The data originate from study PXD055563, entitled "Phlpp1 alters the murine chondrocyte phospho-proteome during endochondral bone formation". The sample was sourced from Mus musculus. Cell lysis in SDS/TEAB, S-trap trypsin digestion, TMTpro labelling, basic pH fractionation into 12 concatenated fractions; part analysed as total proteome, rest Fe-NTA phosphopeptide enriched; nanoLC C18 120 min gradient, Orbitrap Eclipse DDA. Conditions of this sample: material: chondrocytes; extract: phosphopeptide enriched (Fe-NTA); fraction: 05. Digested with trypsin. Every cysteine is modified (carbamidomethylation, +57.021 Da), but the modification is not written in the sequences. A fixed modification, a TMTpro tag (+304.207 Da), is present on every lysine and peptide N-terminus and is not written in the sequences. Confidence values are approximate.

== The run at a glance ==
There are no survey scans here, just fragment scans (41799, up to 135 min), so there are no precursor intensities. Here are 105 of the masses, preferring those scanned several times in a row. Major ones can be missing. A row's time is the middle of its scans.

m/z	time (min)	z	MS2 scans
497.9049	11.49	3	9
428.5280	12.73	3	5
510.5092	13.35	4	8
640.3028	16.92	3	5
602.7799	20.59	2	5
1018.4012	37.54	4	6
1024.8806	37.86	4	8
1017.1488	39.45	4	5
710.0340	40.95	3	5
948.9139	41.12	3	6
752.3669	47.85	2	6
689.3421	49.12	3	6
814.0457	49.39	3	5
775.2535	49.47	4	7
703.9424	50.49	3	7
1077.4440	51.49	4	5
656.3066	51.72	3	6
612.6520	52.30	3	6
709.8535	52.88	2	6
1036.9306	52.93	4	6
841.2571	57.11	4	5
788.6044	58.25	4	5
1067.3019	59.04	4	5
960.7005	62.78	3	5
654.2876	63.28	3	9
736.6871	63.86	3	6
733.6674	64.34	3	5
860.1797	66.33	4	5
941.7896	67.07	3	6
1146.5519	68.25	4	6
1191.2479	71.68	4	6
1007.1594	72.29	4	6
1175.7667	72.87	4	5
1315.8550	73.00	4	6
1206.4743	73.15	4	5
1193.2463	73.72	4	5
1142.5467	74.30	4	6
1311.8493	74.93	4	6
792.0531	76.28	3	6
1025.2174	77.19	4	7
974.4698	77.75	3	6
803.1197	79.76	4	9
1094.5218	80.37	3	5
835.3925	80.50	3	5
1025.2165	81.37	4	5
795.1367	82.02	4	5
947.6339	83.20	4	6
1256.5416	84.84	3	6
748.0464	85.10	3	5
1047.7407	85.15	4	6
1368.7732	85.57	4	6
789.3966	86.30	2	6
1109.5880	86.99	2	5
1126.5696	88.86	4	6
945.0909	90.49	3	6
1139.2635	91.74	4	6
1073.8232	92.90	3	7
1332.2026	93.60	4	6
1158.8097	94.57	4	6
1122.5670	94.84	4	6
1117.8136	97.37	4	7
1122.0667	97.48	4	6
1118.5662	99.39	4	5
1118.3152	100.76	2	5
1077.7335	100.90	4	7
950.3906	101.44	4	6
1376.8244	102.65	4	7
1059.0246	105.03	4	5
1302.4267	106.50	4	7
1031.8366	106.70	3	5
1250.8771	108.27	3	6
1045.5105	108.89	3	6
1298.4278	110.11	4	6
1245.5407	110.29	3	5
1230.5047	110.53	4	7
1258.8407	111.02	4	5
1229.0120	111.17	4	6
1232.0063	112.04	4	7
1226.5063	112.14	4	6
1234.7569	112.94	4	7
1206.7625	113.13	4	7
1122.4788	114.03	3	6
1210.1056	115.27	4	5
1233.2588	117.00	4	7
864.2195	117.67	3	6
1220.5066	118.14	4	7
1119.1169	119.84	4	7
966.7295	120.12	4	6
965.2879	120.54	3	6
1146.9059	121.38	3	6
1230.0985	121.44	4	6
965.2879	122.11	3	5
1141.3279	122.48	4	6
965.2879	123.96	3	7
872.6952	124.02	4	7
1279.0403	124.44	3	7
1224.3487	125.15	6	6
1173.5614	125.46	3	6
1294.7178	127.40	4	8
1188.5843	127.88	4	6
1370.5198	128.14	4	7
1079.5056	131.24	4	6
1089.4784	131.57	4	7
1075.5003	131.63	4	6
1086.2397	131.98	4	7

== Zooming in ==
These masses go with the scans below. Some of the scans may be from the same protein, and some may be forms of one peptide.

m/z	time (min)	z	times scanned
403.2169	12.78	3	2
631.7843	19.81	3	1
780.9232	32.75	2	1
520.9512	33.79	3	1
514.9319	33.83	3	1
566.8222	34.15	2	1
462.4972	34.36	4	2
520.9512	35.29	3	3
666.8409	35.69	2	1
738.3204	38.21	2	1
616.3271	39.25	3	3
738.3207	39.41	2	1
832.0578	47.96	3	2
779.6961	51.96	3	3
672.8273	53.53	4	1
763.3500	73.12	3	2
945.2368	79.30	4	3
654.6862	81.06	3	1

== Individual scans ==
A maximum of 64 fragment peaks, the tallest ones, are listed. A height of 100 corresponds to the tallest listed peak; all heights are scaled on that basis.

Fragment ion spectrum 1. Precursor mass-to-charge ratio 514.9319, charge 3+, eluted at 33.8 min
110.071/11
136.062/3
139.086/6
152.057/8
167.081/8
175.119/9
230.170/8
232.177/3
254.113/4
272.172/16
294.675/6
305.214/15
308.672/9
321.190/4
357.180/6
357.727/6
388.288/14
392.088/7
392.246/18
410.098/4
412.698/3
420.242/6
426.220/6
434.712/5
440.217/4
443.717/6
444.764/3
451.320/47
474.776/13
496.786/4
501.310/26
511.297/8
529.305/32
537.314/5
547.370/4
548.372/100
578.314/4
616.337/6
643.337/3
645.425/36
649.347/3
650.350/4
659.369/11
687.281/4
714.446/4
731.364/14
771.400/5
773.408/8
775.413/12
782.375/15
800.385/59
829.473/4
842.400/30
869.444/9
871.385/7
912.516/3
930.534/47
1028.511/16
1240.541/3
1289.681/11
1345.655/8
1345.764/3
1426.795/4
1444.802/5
Leading candidate: SHSDS(ph)PPK
Probability correct: 0.99
Labelled peaks:
mz,ion
451.320,y1 +K
548.372,y2 +P
645.425,y3 +P
392.246,b1 +S
529.305,b2 +H
616.337,b3 +S
308.672,b3²⁺
731.364,b4 +D
714.446,y4-H3PO4
357.727,y4-H3PO4²⁺
829.473,y5-H3PO4
511.297,b2-H2O
357.180,b4-H2O²⁺
800.385,b5-H3PO4
501.310,a2
110.071,imm(H)
305.214,cleaved tag

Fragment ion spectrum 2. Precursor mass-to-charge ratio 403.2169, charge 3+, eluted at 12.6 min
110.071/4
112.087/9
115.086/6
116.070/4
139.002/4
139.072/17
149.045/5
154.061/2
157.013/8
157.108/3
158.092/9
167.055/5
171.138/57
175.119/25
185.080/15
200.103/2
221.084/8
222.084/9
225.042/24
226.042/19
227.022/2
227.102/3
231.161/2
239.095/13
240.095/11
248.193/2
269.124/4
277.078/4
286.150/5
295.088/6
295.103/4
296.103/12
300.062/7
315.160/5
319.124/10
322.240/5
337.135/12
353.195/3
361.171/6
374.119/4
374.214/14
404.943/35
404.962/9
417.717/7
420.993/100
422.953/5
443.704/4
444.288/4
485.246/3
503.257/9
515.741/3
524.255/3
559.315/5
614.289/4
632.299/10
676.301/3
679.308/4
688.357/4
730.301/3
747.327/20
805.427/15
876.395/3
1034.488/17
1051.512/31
Leading candidate: RDEEAQR
Probability correct: 0.99
Labelled peaks:
mz,ion
175.119,y1 +R
374.214,y3 +AQ
503.257,y4 +E
632.299,y5 +E
747.327,y6 +D
231.161,b1²⁺ +R
353.195,b3²⁺ +DE
417.717,b4²⁺ +E
157.108,y1-H2O
158.092,y1-NH3
286.150,y2-NH3
485.246,y4-H2O
614.289,y5-H2O
730.301,y6-NH3
559.315,b2-NH3
688.357,b3-NH3
112.087,imm(R-NH3)

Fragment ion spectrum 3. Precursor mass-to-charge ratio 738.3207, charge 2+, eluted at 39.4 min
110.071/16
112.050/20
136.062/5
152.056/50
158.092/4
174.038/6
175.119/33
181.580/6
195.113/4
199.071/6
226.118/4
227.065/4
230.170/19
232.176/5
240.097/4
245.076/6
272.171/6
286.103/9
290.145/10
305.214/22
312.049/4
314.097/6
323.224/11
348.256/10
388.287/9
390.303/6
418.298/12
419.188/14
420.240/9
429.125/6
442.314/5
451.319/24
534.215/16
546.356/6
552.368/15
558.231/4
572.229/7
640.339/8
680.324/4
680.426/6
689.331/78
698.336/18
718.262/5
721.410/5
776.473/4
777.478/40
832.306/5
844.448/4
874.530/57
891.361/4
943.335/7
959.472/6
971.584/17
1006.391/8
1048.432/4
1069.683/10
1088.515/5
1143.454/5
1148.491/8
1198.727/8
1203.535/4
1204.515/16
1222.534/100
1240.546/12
Leading candidate: LQNS(ph)DDEDR
Probability correct: 0.99
Labelled peaks:
mz,ion
175.119,y1 +R
290.145,y2 +D
419.188,y3 +E
534.215,y4 +D
418.298,b1 +L
546.356,b2 +Q
158.092,y1-NH3
718.262,y6-H3PO4
832.306,y7-H3PO4
844.448,b5-H3PO4
959.472,b6-H3PO4
1088.515,b7-H3PO4
1203.535,b8-H3PO4
390.303,a1
689.331,prec-H3PO4²⁺
305.214,cleaved tag

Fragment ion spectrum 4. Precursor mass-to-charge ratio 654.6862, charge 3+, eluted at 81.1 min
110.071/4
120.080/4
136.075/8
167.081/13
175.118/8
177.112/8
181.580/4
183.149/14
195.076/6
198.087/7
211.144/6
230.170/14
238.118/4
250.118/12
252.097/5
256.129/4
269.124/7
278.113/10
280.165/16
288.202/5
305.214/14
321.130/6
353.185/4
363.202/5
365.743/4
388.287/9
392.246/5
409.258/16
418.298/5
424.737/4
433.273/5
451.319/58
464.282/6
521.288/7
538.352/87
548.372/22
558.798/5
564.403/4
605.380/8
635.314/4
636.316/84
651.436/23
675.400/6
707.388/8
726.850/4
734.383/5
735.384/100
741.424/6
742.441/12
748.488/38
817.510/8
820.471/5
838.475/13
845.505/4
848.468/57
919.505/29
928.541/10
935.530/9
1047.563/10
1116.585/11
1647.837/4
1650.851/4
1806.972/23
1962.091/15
Leading candidate: SEDVLAQS(ph)PLSK
Probability correct: 0.99
Labelled peaks:
mz,ion
451.319,y1 +K
538.352,y2 +S
651.436,y3 +L
748.488,y4 +P
392.246,b1 +S
521.288,b2 +E
636.316,b3 +D
735.384,b4 +V
848.468,b5 +L
919.505,b6 +A
1047.563,b7 +Q
365.743,y4-H2O²⁺
817.510,y5-H3PO4
409.258,y5-H3PO4²⁺
1116.585,b8-H3PO4
707.388,a4
820.471,a5
183.149,int(PL-CO)
211.144,int(PL)
305.214,cleaved tag

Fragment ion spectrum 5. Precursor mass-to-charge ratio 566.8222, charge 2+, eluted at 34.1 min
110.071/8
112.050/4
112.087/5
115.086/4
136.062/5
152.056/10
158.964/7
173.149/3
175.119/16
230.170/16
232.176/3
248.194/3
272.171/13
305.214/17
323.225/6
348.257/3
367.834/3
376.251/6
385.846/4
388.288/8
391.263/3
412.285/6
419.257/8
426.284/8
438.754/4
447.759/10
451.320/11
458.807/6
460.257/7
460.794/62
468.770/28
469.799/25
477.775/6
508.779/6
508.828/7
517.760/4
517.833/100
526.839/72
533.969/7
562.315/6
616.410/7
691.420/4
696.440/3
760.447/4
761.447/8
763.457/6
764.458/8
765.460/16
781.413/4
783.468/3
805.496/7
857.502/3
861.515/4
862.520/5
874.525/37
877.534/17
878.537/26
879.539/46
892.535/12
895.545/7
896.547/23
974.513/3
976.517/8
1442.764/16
Leading candidate: no peptide assigned

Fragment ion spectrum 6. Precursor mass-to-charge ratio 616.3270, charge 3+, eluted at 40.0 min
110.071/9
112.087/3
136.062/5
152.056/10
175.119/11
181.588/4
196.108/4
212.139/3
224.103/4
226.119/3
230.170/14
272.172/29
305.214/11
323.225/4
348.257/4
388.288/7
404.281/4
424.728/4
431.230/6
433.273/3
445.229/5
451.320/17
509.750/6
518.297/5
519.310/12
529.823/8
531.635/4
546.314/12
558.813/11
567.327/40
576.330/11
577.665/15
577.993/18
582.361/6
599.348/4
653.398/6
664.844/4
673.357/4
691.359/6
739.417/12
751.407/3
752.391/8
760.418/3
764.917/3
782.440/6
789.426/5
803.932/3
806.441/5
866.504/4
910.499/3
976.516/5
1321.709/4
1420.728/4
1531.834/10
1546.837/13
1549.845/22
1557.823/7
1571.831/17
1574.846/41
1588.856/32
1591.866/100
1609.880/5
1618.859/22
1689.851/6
Leading candidate: VDGDREKS(ph)PR
Probability correct: 0.99
Labelled peaks:
mz,ion
175.119,y1 +R
272.172,y2 +P
664.844,y8²⁺
404.281,b1 +V
519.310,b2 +D
576.330,b3 +G
691.359,b4 +D
976.516,b6 +RE
529.823,y6-H3PO4²⁺
673.357,b4-H2O
739.417,b8-H3PO4²⁺
112.087,imm(R-NH3)
305.214,cleaved tag

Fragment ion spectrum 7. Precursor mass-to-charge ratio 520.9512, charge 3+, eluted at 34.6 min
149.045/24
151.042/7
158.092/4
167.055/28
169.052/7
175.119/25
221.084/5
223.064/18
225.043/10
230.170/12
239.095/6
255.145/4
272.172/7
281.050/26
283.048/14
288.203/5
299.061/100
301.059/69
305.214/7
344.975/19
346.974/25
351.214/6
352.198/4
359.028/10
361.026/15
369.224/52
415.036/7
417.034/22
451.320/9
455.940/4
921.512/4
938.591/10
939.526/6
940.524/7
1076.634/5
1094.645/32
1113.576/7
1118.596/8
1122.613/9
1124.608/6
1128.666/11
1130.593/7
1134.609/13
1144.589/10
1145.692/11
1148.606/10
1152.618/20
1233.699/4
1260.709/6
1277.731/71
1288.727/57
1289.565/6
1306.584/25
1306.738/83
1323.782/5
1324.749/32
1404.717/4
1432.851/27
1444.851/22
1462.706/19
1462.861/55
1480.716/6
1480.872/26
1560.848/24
Leading candidate: KSNSS(ph)PPR
Probability correct: 0.90
Competing matches: KSNS(ph)SPPR (confidence 0.10)
These differ only in where the modification sits.
Labelled peaks under the best match:
mz,ion
175.119,y1 +R
272.172,y2 +P
369.224,y3 +P
938.591,b3 +KSN
158.092,y1-NH3
255.145,y2-NH3
351.214,y3-H2O
352.198,y3-NH3
1094.645,b5-H3PO4
1288.727,b7-H3PO4
1560.848,prec
305.214,cleaved tag

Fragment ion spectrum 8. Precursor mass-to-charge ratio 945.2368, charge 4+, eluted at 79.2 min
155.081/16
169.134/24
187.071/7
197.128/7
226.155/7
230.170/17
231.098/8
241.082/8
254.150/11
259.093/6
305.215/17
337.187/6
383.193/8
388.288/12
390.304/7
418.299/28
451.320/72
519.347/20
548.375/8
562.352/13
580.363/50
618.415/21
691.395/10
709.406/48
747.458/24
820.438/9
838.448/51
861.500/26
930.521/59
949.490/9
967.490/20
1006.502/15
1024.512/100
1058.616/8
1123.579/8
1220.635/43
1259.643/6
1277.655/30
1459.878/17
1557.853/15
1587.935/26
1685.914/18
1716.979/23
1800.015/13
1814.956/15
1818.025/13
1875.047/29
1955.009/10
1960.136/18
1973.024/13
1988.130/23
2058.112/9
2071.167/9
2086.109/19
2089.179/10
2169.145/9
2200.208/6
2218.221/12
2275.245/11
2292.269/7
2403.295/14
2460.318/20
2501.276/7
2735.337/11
Leading candidate: LTVENS(ph)PKQETGITEGQGPVGEEEEK
Probability correct: 0.99
Labelled peaks:
mz,ion
451.320,y1 +K
580.363,y2 +E
709.406,y3 +E
838.448,y4 +E
967.490,y5 +E
1024.512,y6 +G
1123.579,y7 +V
1220.635,y8 +P
1277.655,y9 +G
418.299,b1 +L
519.347,b2 +T
618.415,b3 +V
747.458,b4 +E
861.500,b5 +N
1557.853,b8 +S(ph)PK
1685.914,b9 +Q
1814.956,b10 +E
1973.024,b12 +TG
2086.109,b13 +I
2501.276,b17
562.352,y2-H2O
691.395,y3-H2O
820.438,y4-H2O
1006.502,y6-H2O
1259.643,y9-H2O
930.521,b6-H3PO4
1459.878,b8-H3PO4
1587.935,b9-H3PO4
1716.979,b10-H3PO4
1818.025,b11-H3PO4
1875.047,b12-H3PO4
1955.009,b12-H2O
1988.130,b13-H3PO4
2089.179,b14-H3PO4
2169.145,b14-H2O
2218.221,b15-H3PO4
2275.245,b16-H3PO4
2403.295,b17-H3PO4
2460.318,b18-H3PO4
390.304,a1
2058.112,a13
155.081,int(GP)
169.134,int(PV-CO)
187.071,int(EG)
197.128,int(PV)
231.098,int(ET)
241.082,int(EE-H2O)
254.150,int(GPV)
259.093,int(EE)
383.193,int(PVGE)
305.215,cleaved tag

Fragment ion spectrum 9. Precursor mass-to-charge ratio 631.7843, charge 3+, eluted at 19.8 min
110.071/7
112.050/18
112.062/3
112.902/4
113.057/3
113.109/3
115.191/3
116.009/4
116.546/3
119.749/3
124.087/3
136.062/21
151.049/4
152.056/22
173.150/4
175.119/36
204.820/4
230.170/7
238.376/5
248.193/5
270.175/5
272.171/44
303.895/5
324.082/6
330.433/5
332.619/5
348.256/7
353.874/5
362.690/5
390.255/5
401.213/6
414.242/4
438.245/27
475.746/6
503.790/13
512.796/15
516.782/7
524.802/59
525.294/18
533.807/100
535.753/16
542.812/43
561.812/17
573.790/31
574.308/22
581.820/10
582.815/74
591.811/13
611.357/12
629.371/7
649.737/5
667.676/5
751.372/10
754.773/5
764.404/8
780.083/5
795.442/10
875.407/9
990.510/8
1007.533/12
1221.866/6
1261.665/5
Leading candidate: no confident match

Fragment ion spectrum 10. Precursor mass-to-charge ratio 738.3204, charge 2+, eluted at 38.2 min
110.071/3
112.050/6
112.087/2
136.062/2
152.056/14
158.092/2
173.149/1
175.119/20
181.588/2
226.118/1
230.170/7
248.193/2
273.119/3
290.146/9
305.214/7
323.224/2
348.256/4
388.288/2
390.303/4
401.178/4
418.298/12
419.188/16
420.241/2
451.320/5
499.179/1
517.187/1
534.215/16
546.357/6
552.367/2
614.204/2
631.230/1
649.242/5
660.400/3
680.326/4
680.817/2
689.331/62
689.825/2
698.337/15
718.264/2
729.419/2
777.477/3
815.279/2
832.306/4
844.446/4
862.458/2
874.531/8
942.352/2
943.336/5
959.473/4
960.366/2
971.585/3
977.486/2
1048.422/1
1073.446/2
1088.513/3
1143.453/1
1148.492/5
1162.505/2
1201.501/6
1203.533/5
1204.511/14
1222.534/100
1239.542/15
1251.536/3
The same precursor as scan 3. The peaks in common include that scan's b1, b2, y1, y2, y3 and y4.
Leading candidate: LQNS(ph)DDEDR
Probability correct: 0.99
Labelled peaks:
mz,ion
175.119,y1 +R
290.146,y2 +D
419.188,y3 +E
534.215,y4 +D
649.242,y5 +D
418.298,b1 +L
546.357,b2 +Q
660.400,b3 +N
158.092,y1-NH3
273.119,y2-NH3
401.178,y3-H2O
517.187,y4-NH3
631.230,y5-H2O
718.264,y6-H3PO4
832.306,y7-H3PO4
960.366,y8-H3PO4
729.419,b4-H3PO4
844.446,b5-H3PO4
959.473,b6-H3PO4
1088.513,b7-H3PO4
1203.533,b8-H3PO4
390.303,a1
689.331,prec-H3PO4²⁺
112.087,imm(R-NH3)
305.214,cleaved tag

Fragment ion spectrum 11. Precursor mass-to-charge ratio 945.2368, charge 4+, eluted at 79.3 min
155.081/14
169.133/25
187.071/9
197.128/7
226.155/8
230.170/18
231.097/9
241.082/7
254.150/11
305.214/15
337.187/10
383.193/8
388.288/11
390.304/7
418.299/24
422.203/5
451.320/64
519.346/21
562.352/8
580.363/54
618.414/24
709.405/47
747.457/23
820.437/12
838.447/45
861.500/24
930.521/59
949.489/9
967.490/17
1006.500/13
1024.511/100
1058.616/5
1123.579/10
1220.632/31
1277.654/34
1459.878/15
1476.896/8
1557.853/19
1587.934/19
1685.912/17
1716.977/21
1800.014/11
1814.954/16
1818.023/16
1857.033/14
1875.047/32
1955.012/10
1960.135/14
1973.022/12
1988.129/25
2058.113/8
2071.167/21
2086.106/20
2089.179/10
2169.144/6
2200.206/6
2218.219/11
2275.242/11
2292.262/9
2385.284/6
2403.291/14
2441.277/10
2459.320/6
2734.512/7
The same precursor as scan 8 and at about the same time. Shared peaks include that scan's y2, y3, y4, y5, y6, y7, y8 and y9.
Leading candidate: LTVENS(ph)PKQETGITEGQGPVGEEEEK
Probability correct: 0.99
Labelled peaks:
mz,ion
451.320,y1 +K
580.363,y2 +E
709.405,y3 +E
838.447,y4 +E
967.490,y5 +E
1024.511,y6 +G
1123.579,y7 +V
1220.632,y8 +P
1277.654,y9 +G
418.299,b1 +L
519.346,b2 +T
618.414,b3 +V
747.457,b4 +E
861.500,b5 +N
1557.853,b8 +S(ph)PK
1685.912,b9 +Q
1814.954,b10 +E
1973.022,b12 +TG
2086.106,b13 +I
562.352,y2-H2O
820.437,y4-H2O
1006.500,y6-H2O
930.521,b6-H3PO4
1459.878,b8-H3PO4
1587.934,b9-H3PO4
1716.977,b10-H3PO4
1818.023,b11-H3PO4
1875.047,b12-H3PO4
1955.012,b12-H2O
1988.129,b13-H3PO4
2089.179,b14-H3PO4
2169.144,b14-H2O
2218.219,b15-H3PO4
2275.242,b16-H3PO4
2403.291,b17-H3PO4
390.304,a1
2058.113,a13
155.081,int(GP)
169.133,int(PV-CO)
187.071,int(EG)
197.128,int(PV)
231.097,int(ET)
254.150,int(GPV)
383.193,int(PVGE)
305.214,cleaved tag

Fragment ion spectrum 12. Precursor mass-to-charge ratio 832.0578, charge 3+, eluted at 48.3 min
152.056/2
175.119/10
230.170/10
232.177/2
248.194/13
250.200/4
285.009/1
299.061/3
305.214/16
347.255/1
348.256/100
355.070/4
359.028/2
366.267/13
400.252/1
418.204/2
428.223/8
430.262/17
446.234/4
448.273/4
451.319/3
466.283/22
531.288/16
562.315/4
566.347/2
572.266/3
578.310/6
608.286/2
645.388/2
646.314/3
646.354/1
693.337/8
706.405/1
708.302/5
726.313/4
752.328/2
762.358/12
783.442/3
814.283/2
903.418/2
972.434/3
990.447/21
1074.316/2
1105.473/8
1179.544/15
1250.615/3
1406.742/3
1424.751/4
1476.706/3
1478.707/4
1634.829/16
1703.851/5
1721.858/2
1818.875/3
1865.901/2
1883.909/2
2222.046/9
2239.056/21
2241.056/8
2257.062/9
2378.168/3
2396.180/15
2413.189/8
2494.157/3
Leading candidate: GTDDSPKN(deam)S(ph)QEDLQDR
Probability correct: 0.90
Labelled peaks:
mz,ion
175.119,y1 +R
418.204,y3 +QD
531.288,y4 +L
646.314,y5 +D
903.418,y7 +QE
578.310,b3 +GTD
693.337,b4 +D
1424.751,b8
972.434,y8-H3PO4
1703.851,y12-H3PO4
1818.875,y13-H3PO4
762.358,b5-H2O
646.354,b7-H2O²⁺
1406.742,b8-H2O
1865.901,b12-H3PO4
2494.157,prec
305.214,cleaved tag

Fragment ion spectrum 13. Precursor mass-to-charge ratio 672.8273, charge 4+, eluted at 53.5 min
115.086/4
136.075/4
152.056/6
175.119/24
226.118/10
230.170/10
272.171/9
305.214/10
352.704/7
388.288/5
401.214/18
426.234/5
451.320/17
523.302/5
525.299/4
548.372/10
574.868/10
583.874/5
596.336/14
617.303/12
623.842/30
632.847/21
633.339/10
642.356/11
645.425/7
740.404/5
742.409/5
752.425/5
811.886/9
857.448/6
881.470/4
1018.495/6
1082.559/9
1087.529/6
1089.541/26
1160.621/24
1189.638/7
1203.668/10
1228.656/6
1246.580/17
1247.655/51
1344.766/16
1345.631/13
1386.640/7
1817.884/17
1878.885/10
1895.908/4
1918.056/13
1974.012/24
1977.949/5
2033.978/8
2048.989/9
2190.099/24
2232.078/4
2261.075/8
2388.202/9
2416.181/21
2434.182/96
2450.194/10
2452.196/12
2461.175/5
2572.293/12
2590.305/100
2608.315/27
Leading candidate: GYAVGAQPRPSANREDFS(ph)PER
Probability correct: 0.90
Labelled peaks:
mz,ion
175.119,y1 +R
401.214,y3 +PE
525.299,b2 +GY
596.336,b3 +A
752.425,b5 +VG
1974.012,b16
617.303,y5-H3PO4
1386.640,y12-H3PO4
1895.908,y17-H3PO4
642.356,b10-H2O²⁺
2190.099,b18-H3PO4
2416.181,b20-H3PO4
136.075,imm(Y)
305.214,cleaved tag

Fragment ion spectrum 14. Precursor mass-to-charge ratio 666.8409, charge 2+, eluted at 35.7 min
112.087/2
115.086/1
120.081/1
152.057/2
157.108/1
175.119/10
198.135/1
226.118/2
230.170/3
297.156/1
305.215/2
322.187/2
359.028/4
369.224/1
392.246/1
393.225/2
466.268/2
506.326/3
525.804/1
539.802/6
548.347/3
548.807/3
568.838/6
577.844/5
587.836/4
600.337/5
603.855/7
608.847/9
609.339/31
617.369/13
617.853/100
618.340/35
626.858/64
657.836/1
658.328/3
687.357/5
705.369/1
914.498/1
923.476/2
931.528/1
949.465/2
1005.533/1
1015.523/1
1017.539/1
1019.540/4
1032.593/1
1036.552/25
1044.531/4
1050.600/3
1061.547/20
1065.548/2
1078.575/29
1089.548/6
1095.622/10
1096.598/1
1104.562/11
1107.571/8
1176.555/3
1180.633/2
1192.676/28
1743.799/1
Leading candidate: SRS(ph)PQAFR
Probability correct: 0.99
Labelled peaks:
mz,ion
175.119,y1 +R
322.187,y2 +F
393.225,y3 +A
618.340,y5 +PQ
392.246,b1 +S
548.347,b2 +R
157.108,y1-H2O
617.369,b3-H3PO4
687.357,a3
617.853,prec-H3PO4²⁺
657.836,prec-H2O²⁺
658.328,prec-NH3²⁺
297.156,int(PQA)
112.087,imm(R-NH3)
120.081,imm(F)
305.215,cleaved tag

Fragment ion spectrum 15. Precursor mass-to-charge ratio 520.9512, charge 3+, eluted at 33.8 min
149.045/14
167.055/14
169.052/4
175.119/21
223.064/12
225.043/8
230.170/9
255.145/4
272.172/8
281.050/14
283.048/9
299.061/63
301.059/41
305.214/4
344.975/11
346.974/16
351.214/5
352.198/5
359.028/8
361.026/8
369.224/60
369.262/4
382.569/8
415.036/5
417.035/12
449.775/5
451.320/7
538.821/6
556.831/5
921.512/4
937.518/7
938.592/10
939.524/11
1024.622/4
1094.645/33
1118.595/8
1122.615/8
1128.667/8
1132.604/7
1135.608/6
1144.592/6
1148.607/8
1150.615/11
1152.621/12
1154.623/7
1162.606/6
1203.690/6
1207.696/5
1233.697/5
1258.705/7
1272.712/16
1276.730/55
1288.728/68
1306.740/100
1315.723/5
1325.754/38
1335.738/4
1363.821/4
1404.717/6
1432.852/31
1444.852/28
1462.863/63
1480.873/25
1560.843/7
The same precursor as scan 7. The peaks in common include scan 7's b3, y1, y2 and y3.
Leading candidate: KSNSS(ph)PPR
Probability correct: 0.85
Competing matches: KSNS(ph)SPPR (confidence 0.10)
These differ only in where the modification sits.
Labelled peaks under the best match:
mz,ion
175.119,y1 +R
272.172,y2 +P
369.224,y3 +P
369.262,b1²⁺ +K
938.592,b3 +SN
255.145,y2-NH3
351.214,y3-H2O
352.198,y3-NH3
1094.645,b5-H3PO4
1560.843,prec
305.214,cleaved tag

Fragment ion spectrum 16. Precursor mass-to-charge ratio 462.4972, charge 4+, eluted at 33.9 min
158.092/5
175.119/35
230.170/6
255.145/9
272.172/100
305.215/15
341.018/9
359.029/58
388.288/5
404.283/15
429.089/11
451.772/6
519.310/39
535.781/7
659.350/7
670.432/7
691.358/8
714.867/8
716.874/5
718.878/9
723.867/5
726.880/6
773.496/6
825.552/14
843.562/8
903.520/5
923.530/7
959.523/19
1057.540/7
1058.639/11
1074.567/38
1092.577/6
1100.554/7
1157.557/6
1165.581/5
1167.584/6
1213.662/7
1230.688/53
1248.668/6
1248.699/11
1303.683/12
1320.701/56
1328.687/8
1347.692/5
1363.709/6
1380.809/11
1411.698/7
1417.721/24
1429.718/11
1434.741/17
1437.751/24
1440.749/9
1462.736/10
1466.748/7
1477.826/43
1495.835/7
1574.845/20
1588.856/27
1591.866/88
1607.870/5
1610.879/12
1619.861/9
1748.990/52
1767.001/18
Same neutral mass as scan 6, at another charge, but 6 min earlier. Recurring here: scan 6's b1, b2, b4, y1 and y2.
Leading candidate: VDGDREKS(ph)PR
Probability correct: 0.99
Labelled peaks:
mz,ion
175.119,y1 +R
272.172,y2 +P
404.283,b1 +V
519.310,b2 +D
691.358,b4 +GD
158.092,y1-NH3
255.145,y2-NH3
773.496,y4-H3PO4
451.772,y5-H3PO4²⁺
1058.639,y6-H3PO4
1230.688,y8-H3PO4
1477.826,b8-H3PO4
305.215,cleaved tag

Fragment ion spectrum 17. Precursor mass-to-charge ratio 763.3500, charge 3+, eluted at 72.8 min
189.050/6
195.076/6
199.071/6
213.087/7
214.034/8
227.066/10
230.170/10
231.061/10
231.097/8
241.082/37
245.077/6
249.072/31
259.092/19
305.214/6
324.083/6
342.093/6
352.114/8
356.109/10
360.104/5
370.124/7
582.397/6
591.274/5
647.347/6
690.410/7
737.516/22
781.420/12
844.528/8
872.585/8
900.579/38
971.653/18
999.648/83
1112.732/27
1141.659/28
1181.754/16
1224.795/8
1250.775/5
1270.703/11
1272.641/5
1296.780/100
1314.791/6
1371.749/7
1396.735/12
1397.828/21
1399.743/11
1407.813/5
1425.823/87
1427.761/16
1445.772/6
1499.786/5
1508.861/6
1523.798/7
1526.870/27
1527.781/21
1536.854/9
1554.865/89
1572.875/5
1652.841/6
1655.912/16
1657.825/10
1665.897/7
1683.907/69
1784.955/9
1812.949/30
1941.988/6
Leading candidate: KYVIS(ph)DEEEEEDD
Probability correct: 0.99
Labelled peaks:
mz,ion
249.072,y2 +DD
737.516,b1 +K
900.579,b2 +Y
999.648,b3 +V
1112.732,b4 +I
1523.798,b7 +S(ph)DE
1652.841,b8 +E
231.061,y2-H2O
360.104,y3-H2O
1181.754,b5-H3PO4
1296.780,b6-H3PO4
1425.823,b7-H3PO4
1554.865,b8-H3PO4
1683.907,b9-H3PO4
1812.949,b10-H3PO4
1941.988,b11-H3PO4
872.585,a2
971.653,a3
227.066,int(DE-H2O)
231.097,int(EE-CO)
241.082,int(EE-H2O)
245.077,int(DE)
259.092,int(EE)
305.214,cleaved tag

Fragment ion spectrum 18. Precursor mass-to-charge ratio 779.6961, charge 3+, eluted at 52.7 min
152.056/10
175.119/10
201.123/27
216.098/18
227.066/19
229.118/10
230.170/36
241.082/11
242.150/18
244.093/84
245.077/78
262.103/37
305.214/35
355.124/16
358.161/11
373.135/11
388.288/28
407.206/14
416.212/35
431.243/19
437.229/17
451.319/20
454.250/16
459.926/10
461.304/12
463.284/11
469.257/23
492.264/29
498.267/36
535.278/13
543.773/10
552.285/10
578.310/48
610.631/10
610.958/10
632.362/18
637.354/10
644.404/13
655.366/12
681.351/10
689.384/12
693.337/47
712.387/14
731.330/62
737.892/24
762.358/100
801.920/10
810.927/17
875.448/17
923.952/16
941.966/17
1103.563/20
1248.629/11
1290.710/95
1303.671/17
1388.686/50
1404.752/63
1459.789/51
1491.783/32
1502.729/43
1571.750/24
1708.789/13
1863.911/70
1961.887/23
Leading candidate: GTDDSPKNS(ph)QEDLQD
Probability correct: 0.80
Competing matches: GTDDS(ph)PKNSQEDLQD (confidence 0.15)
These differ only in where the modification sits.
Labelled peaks under the best match:
mz,ion
262.103,y2 +QD
463.284,b2 +GT
578.310,b3 +D
693.337,b4 +D
655.366,b7²⁺ +SPK
712.387,b8²⁺ +N
244.093,y2-H2O
245.077,y2-NH3
358.161,y3-NH3
762.358,b5-H2O
810.927,b10-H3PO4²⁺
875.448,b11-H3PO4²⁺
355.124,int(QED-H2O)
373.135,int(QED)
644.404,int(PKN)
305.214,cleaved tag

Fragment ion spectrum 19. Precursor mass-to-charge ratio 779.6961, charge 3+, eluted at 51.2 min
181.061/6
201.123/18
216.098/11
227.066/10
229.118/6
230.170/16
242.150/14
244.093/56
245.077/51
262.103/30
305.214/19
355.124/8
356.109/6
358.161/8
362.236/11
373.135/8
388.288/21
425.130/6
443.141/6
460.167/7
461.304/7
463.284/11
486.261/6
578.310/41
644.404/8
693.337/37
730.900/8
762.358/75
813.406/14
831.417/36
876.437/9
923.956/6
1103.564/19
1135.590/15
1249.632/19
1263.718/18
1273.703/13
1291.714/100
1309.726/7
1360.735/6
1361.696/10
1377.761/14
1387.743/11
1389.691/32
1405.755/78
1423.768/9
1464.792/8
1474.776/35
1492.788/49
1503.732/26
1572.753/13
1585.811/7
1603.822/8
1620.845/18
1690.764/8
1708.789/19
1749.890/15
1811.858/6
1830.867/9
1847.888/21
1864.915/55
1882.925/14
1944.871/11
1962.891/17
Leading candidate: GTDDS(ph)PKNSQEDLQD
Probability correct: 0.99
Labelled peaks:
mz,ion
262.103,y2 +QD
362.236,b1 +G
463.284,b2 +T
578.310,b3 +D
693.337,b4 +D
1389.691,b7 +S(ph)PK
1503.732,b8 +N
1962.891,b12
244.093,y2-H2O
245.077,y2-NH3
358.161,y3-NH3
762.358,b5-H3PO4
1291.714,b7-H3PO4
1405.755,b8-H3PO4
1492.788,b9-H3PO4
1572.753,b9-H2O
1620.845,b10-H3PO4
1749.890,b11-H3PO4
1864.915,b12-H3PO4
1944.871,b12-H2O
1361.696,a7
201.123,int(DL-CO)
216.098,int(SQ)
229.118,int(DL)
242.150,int(LQ)
355.124,int(QED-H2O)
373.135,int(QED)
460.167,int(SQED)
644.404,int(PKN)
305.214,cleaved tag

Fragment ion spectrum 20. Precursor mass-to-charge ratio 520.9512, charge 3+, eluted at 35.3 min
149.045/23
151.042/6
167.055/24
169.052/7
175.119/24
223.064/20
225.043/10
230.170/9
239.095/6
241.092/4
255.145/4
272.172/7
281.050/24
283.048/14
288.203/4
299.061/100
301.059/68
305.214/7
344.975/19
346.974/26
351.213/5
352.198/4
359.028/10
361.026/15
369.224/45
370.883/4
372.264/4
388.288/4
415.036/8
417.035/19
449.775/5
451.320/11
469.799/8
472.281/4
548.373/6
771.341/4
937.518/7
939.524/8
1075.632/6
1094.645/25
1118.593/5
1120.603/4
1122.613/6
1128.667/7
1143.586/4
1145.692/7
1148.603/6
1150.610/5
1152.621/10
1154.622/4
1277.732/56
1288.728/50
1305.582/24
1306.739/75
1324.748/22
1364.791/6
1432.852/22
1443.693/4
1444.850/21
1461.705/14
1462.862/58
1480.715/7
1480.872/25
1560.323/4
The same precursor as scan 7. Shared peaks include scan 7's y1, y2 and y3.
Leading candidate: KSNSS(ph)PPR
Probability correct: 0.90
Competing matches: KSNS(ph)SPPR (confidence 0.10)
These differ only in where the modification sits.
Labelled peaks under the best match:
mz,ion
175.119,y1 +R
272.172,y2 +P
369.224,y3 +P
469.799,b3²⁺ +KSN
255.145,y2-NH3
351.213,y3-H2O
352.198,y3-NH3
1094.645,b5-H3PO4
1288.728,b7-H3PO4
305.214,cleaved tag

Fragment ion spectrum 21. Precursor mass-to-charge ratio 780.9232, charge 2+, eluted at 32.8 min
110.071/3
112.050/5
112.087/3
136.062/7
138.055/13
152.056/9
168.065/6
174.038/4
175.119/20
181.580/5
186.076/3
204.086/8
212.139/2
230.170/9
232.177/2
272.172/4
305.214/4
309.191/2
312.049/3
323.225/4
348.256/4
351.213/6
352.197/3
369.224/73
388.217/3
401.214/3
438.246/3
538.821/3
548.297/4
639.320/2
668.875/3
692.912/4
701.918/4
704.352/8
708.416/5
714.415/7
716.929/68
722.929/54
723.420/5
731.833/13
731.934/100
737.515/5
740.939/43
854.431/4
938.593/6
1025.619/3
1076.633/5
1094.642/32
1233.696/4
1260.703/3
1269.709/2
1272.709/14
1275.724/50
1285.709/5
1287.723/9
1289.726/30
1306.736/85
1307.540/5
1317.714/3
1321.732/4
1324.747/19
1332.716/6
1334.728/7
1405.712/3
Same neutral mass as scan 7, in a different charge state, but 2 min earlier. The peaks in common include scan 7's b3, y1, y2 and y3.
Leading candidate: KSNSS(ph)PPR
Probability correct: 0.99
Labelled peaks:
mz,ion
175.119,y1 +R
272.172,y2 +P
369.224,y3 +P
737.515,b1 +K
938.593,b3 +SN
1025.619,b4 +S
351.213,y3-H2O
352.197,y3-NH3
438.246,y4-H3PO4
639.320,y6-H3PO4
1094.642,b5-H3PO4
731.934,prec-H3PO4²⁺
112.087,imm(R-NH3)
305.214,cleaved tag

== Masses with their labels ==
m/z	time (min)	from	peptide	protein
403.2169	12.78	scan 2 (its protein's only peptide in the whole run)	RDEEAQR	Golim4 (or a close relative) (rests on one peptide)
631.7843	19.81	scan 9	unlabelled	-
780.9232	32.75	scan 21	KSNSS(ph)PPR	Rbbp6
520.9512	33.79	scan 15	KSNSS(ph)PPR (site uncertain)	Rbbp6
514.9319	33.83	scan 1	SHSDS(ph)PPK	Nek1
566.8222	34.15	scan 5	unlabelled	-
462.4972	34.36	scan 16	VDGDREKS(ph)PR	Rbbp6
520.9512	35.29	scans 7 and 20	KSNSS(ph)PPR (site uncertain)	Rbbp6
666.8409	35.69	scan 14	SRS(ph)PQAFR	Rbbp6
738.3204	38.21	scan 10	LQNS(ph)DDEDR	Leo1
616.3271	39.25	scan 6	VDGDREKS(ph)PR	Rbbp6
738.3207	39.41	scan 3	LQNS(ph)DDEDR	Leo1
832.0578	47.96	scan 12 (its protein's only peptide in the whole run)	GTDDSPKN(deam)S(ph)QEDLQDR	Tceal3 (or a close relative) (rests on one peptide)
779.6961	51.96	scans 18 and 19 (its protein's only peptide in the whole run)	GTDDS(ph)PKNSQEDLQD	Tceal3 (or a close relative) (rests on one peptide)
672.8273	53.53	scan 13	GYAVGAQPRPSANREDFS(ph)PER	Rbbp6
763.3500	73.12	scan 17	KYVIS(ph)DEEEEEDD	Leo1
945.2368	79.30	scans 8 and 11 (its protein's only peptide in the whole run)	LTVENS(ph)PKQETGITEGQGPVGEEEEK	Denr (rests on one peptide)
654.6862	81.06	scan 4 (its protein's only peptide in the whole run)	SEDVLAQS(ph)PLSK	Senp7 (rests on one peptide)

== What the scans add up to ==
- Scans 3, 10 and 17: 2 peptides of RNA polymerase-associated protein LEO1 (Leo1, Q5XJE5). These scans cover residues 159-167 and 655-667 of its 667 residues.
- Scans 6, 7, 13, 14, 15, 16, 20 and 21: 4 peptides of E3 ubiquitin-protein ligase RBBP6 (Rbbp6, P97868). These scans cover residues 771-778, 845-865, 1046-1055 and 1531-1538 of its 1790 residues.
- Scans 12, 18 and 19: 2 peptides of Transcription elongation factor A protein-like 3 (Tceal3, Q8R0A5). These scans cover residues 116-131 of its 200 residues. Each could also come from a close relative.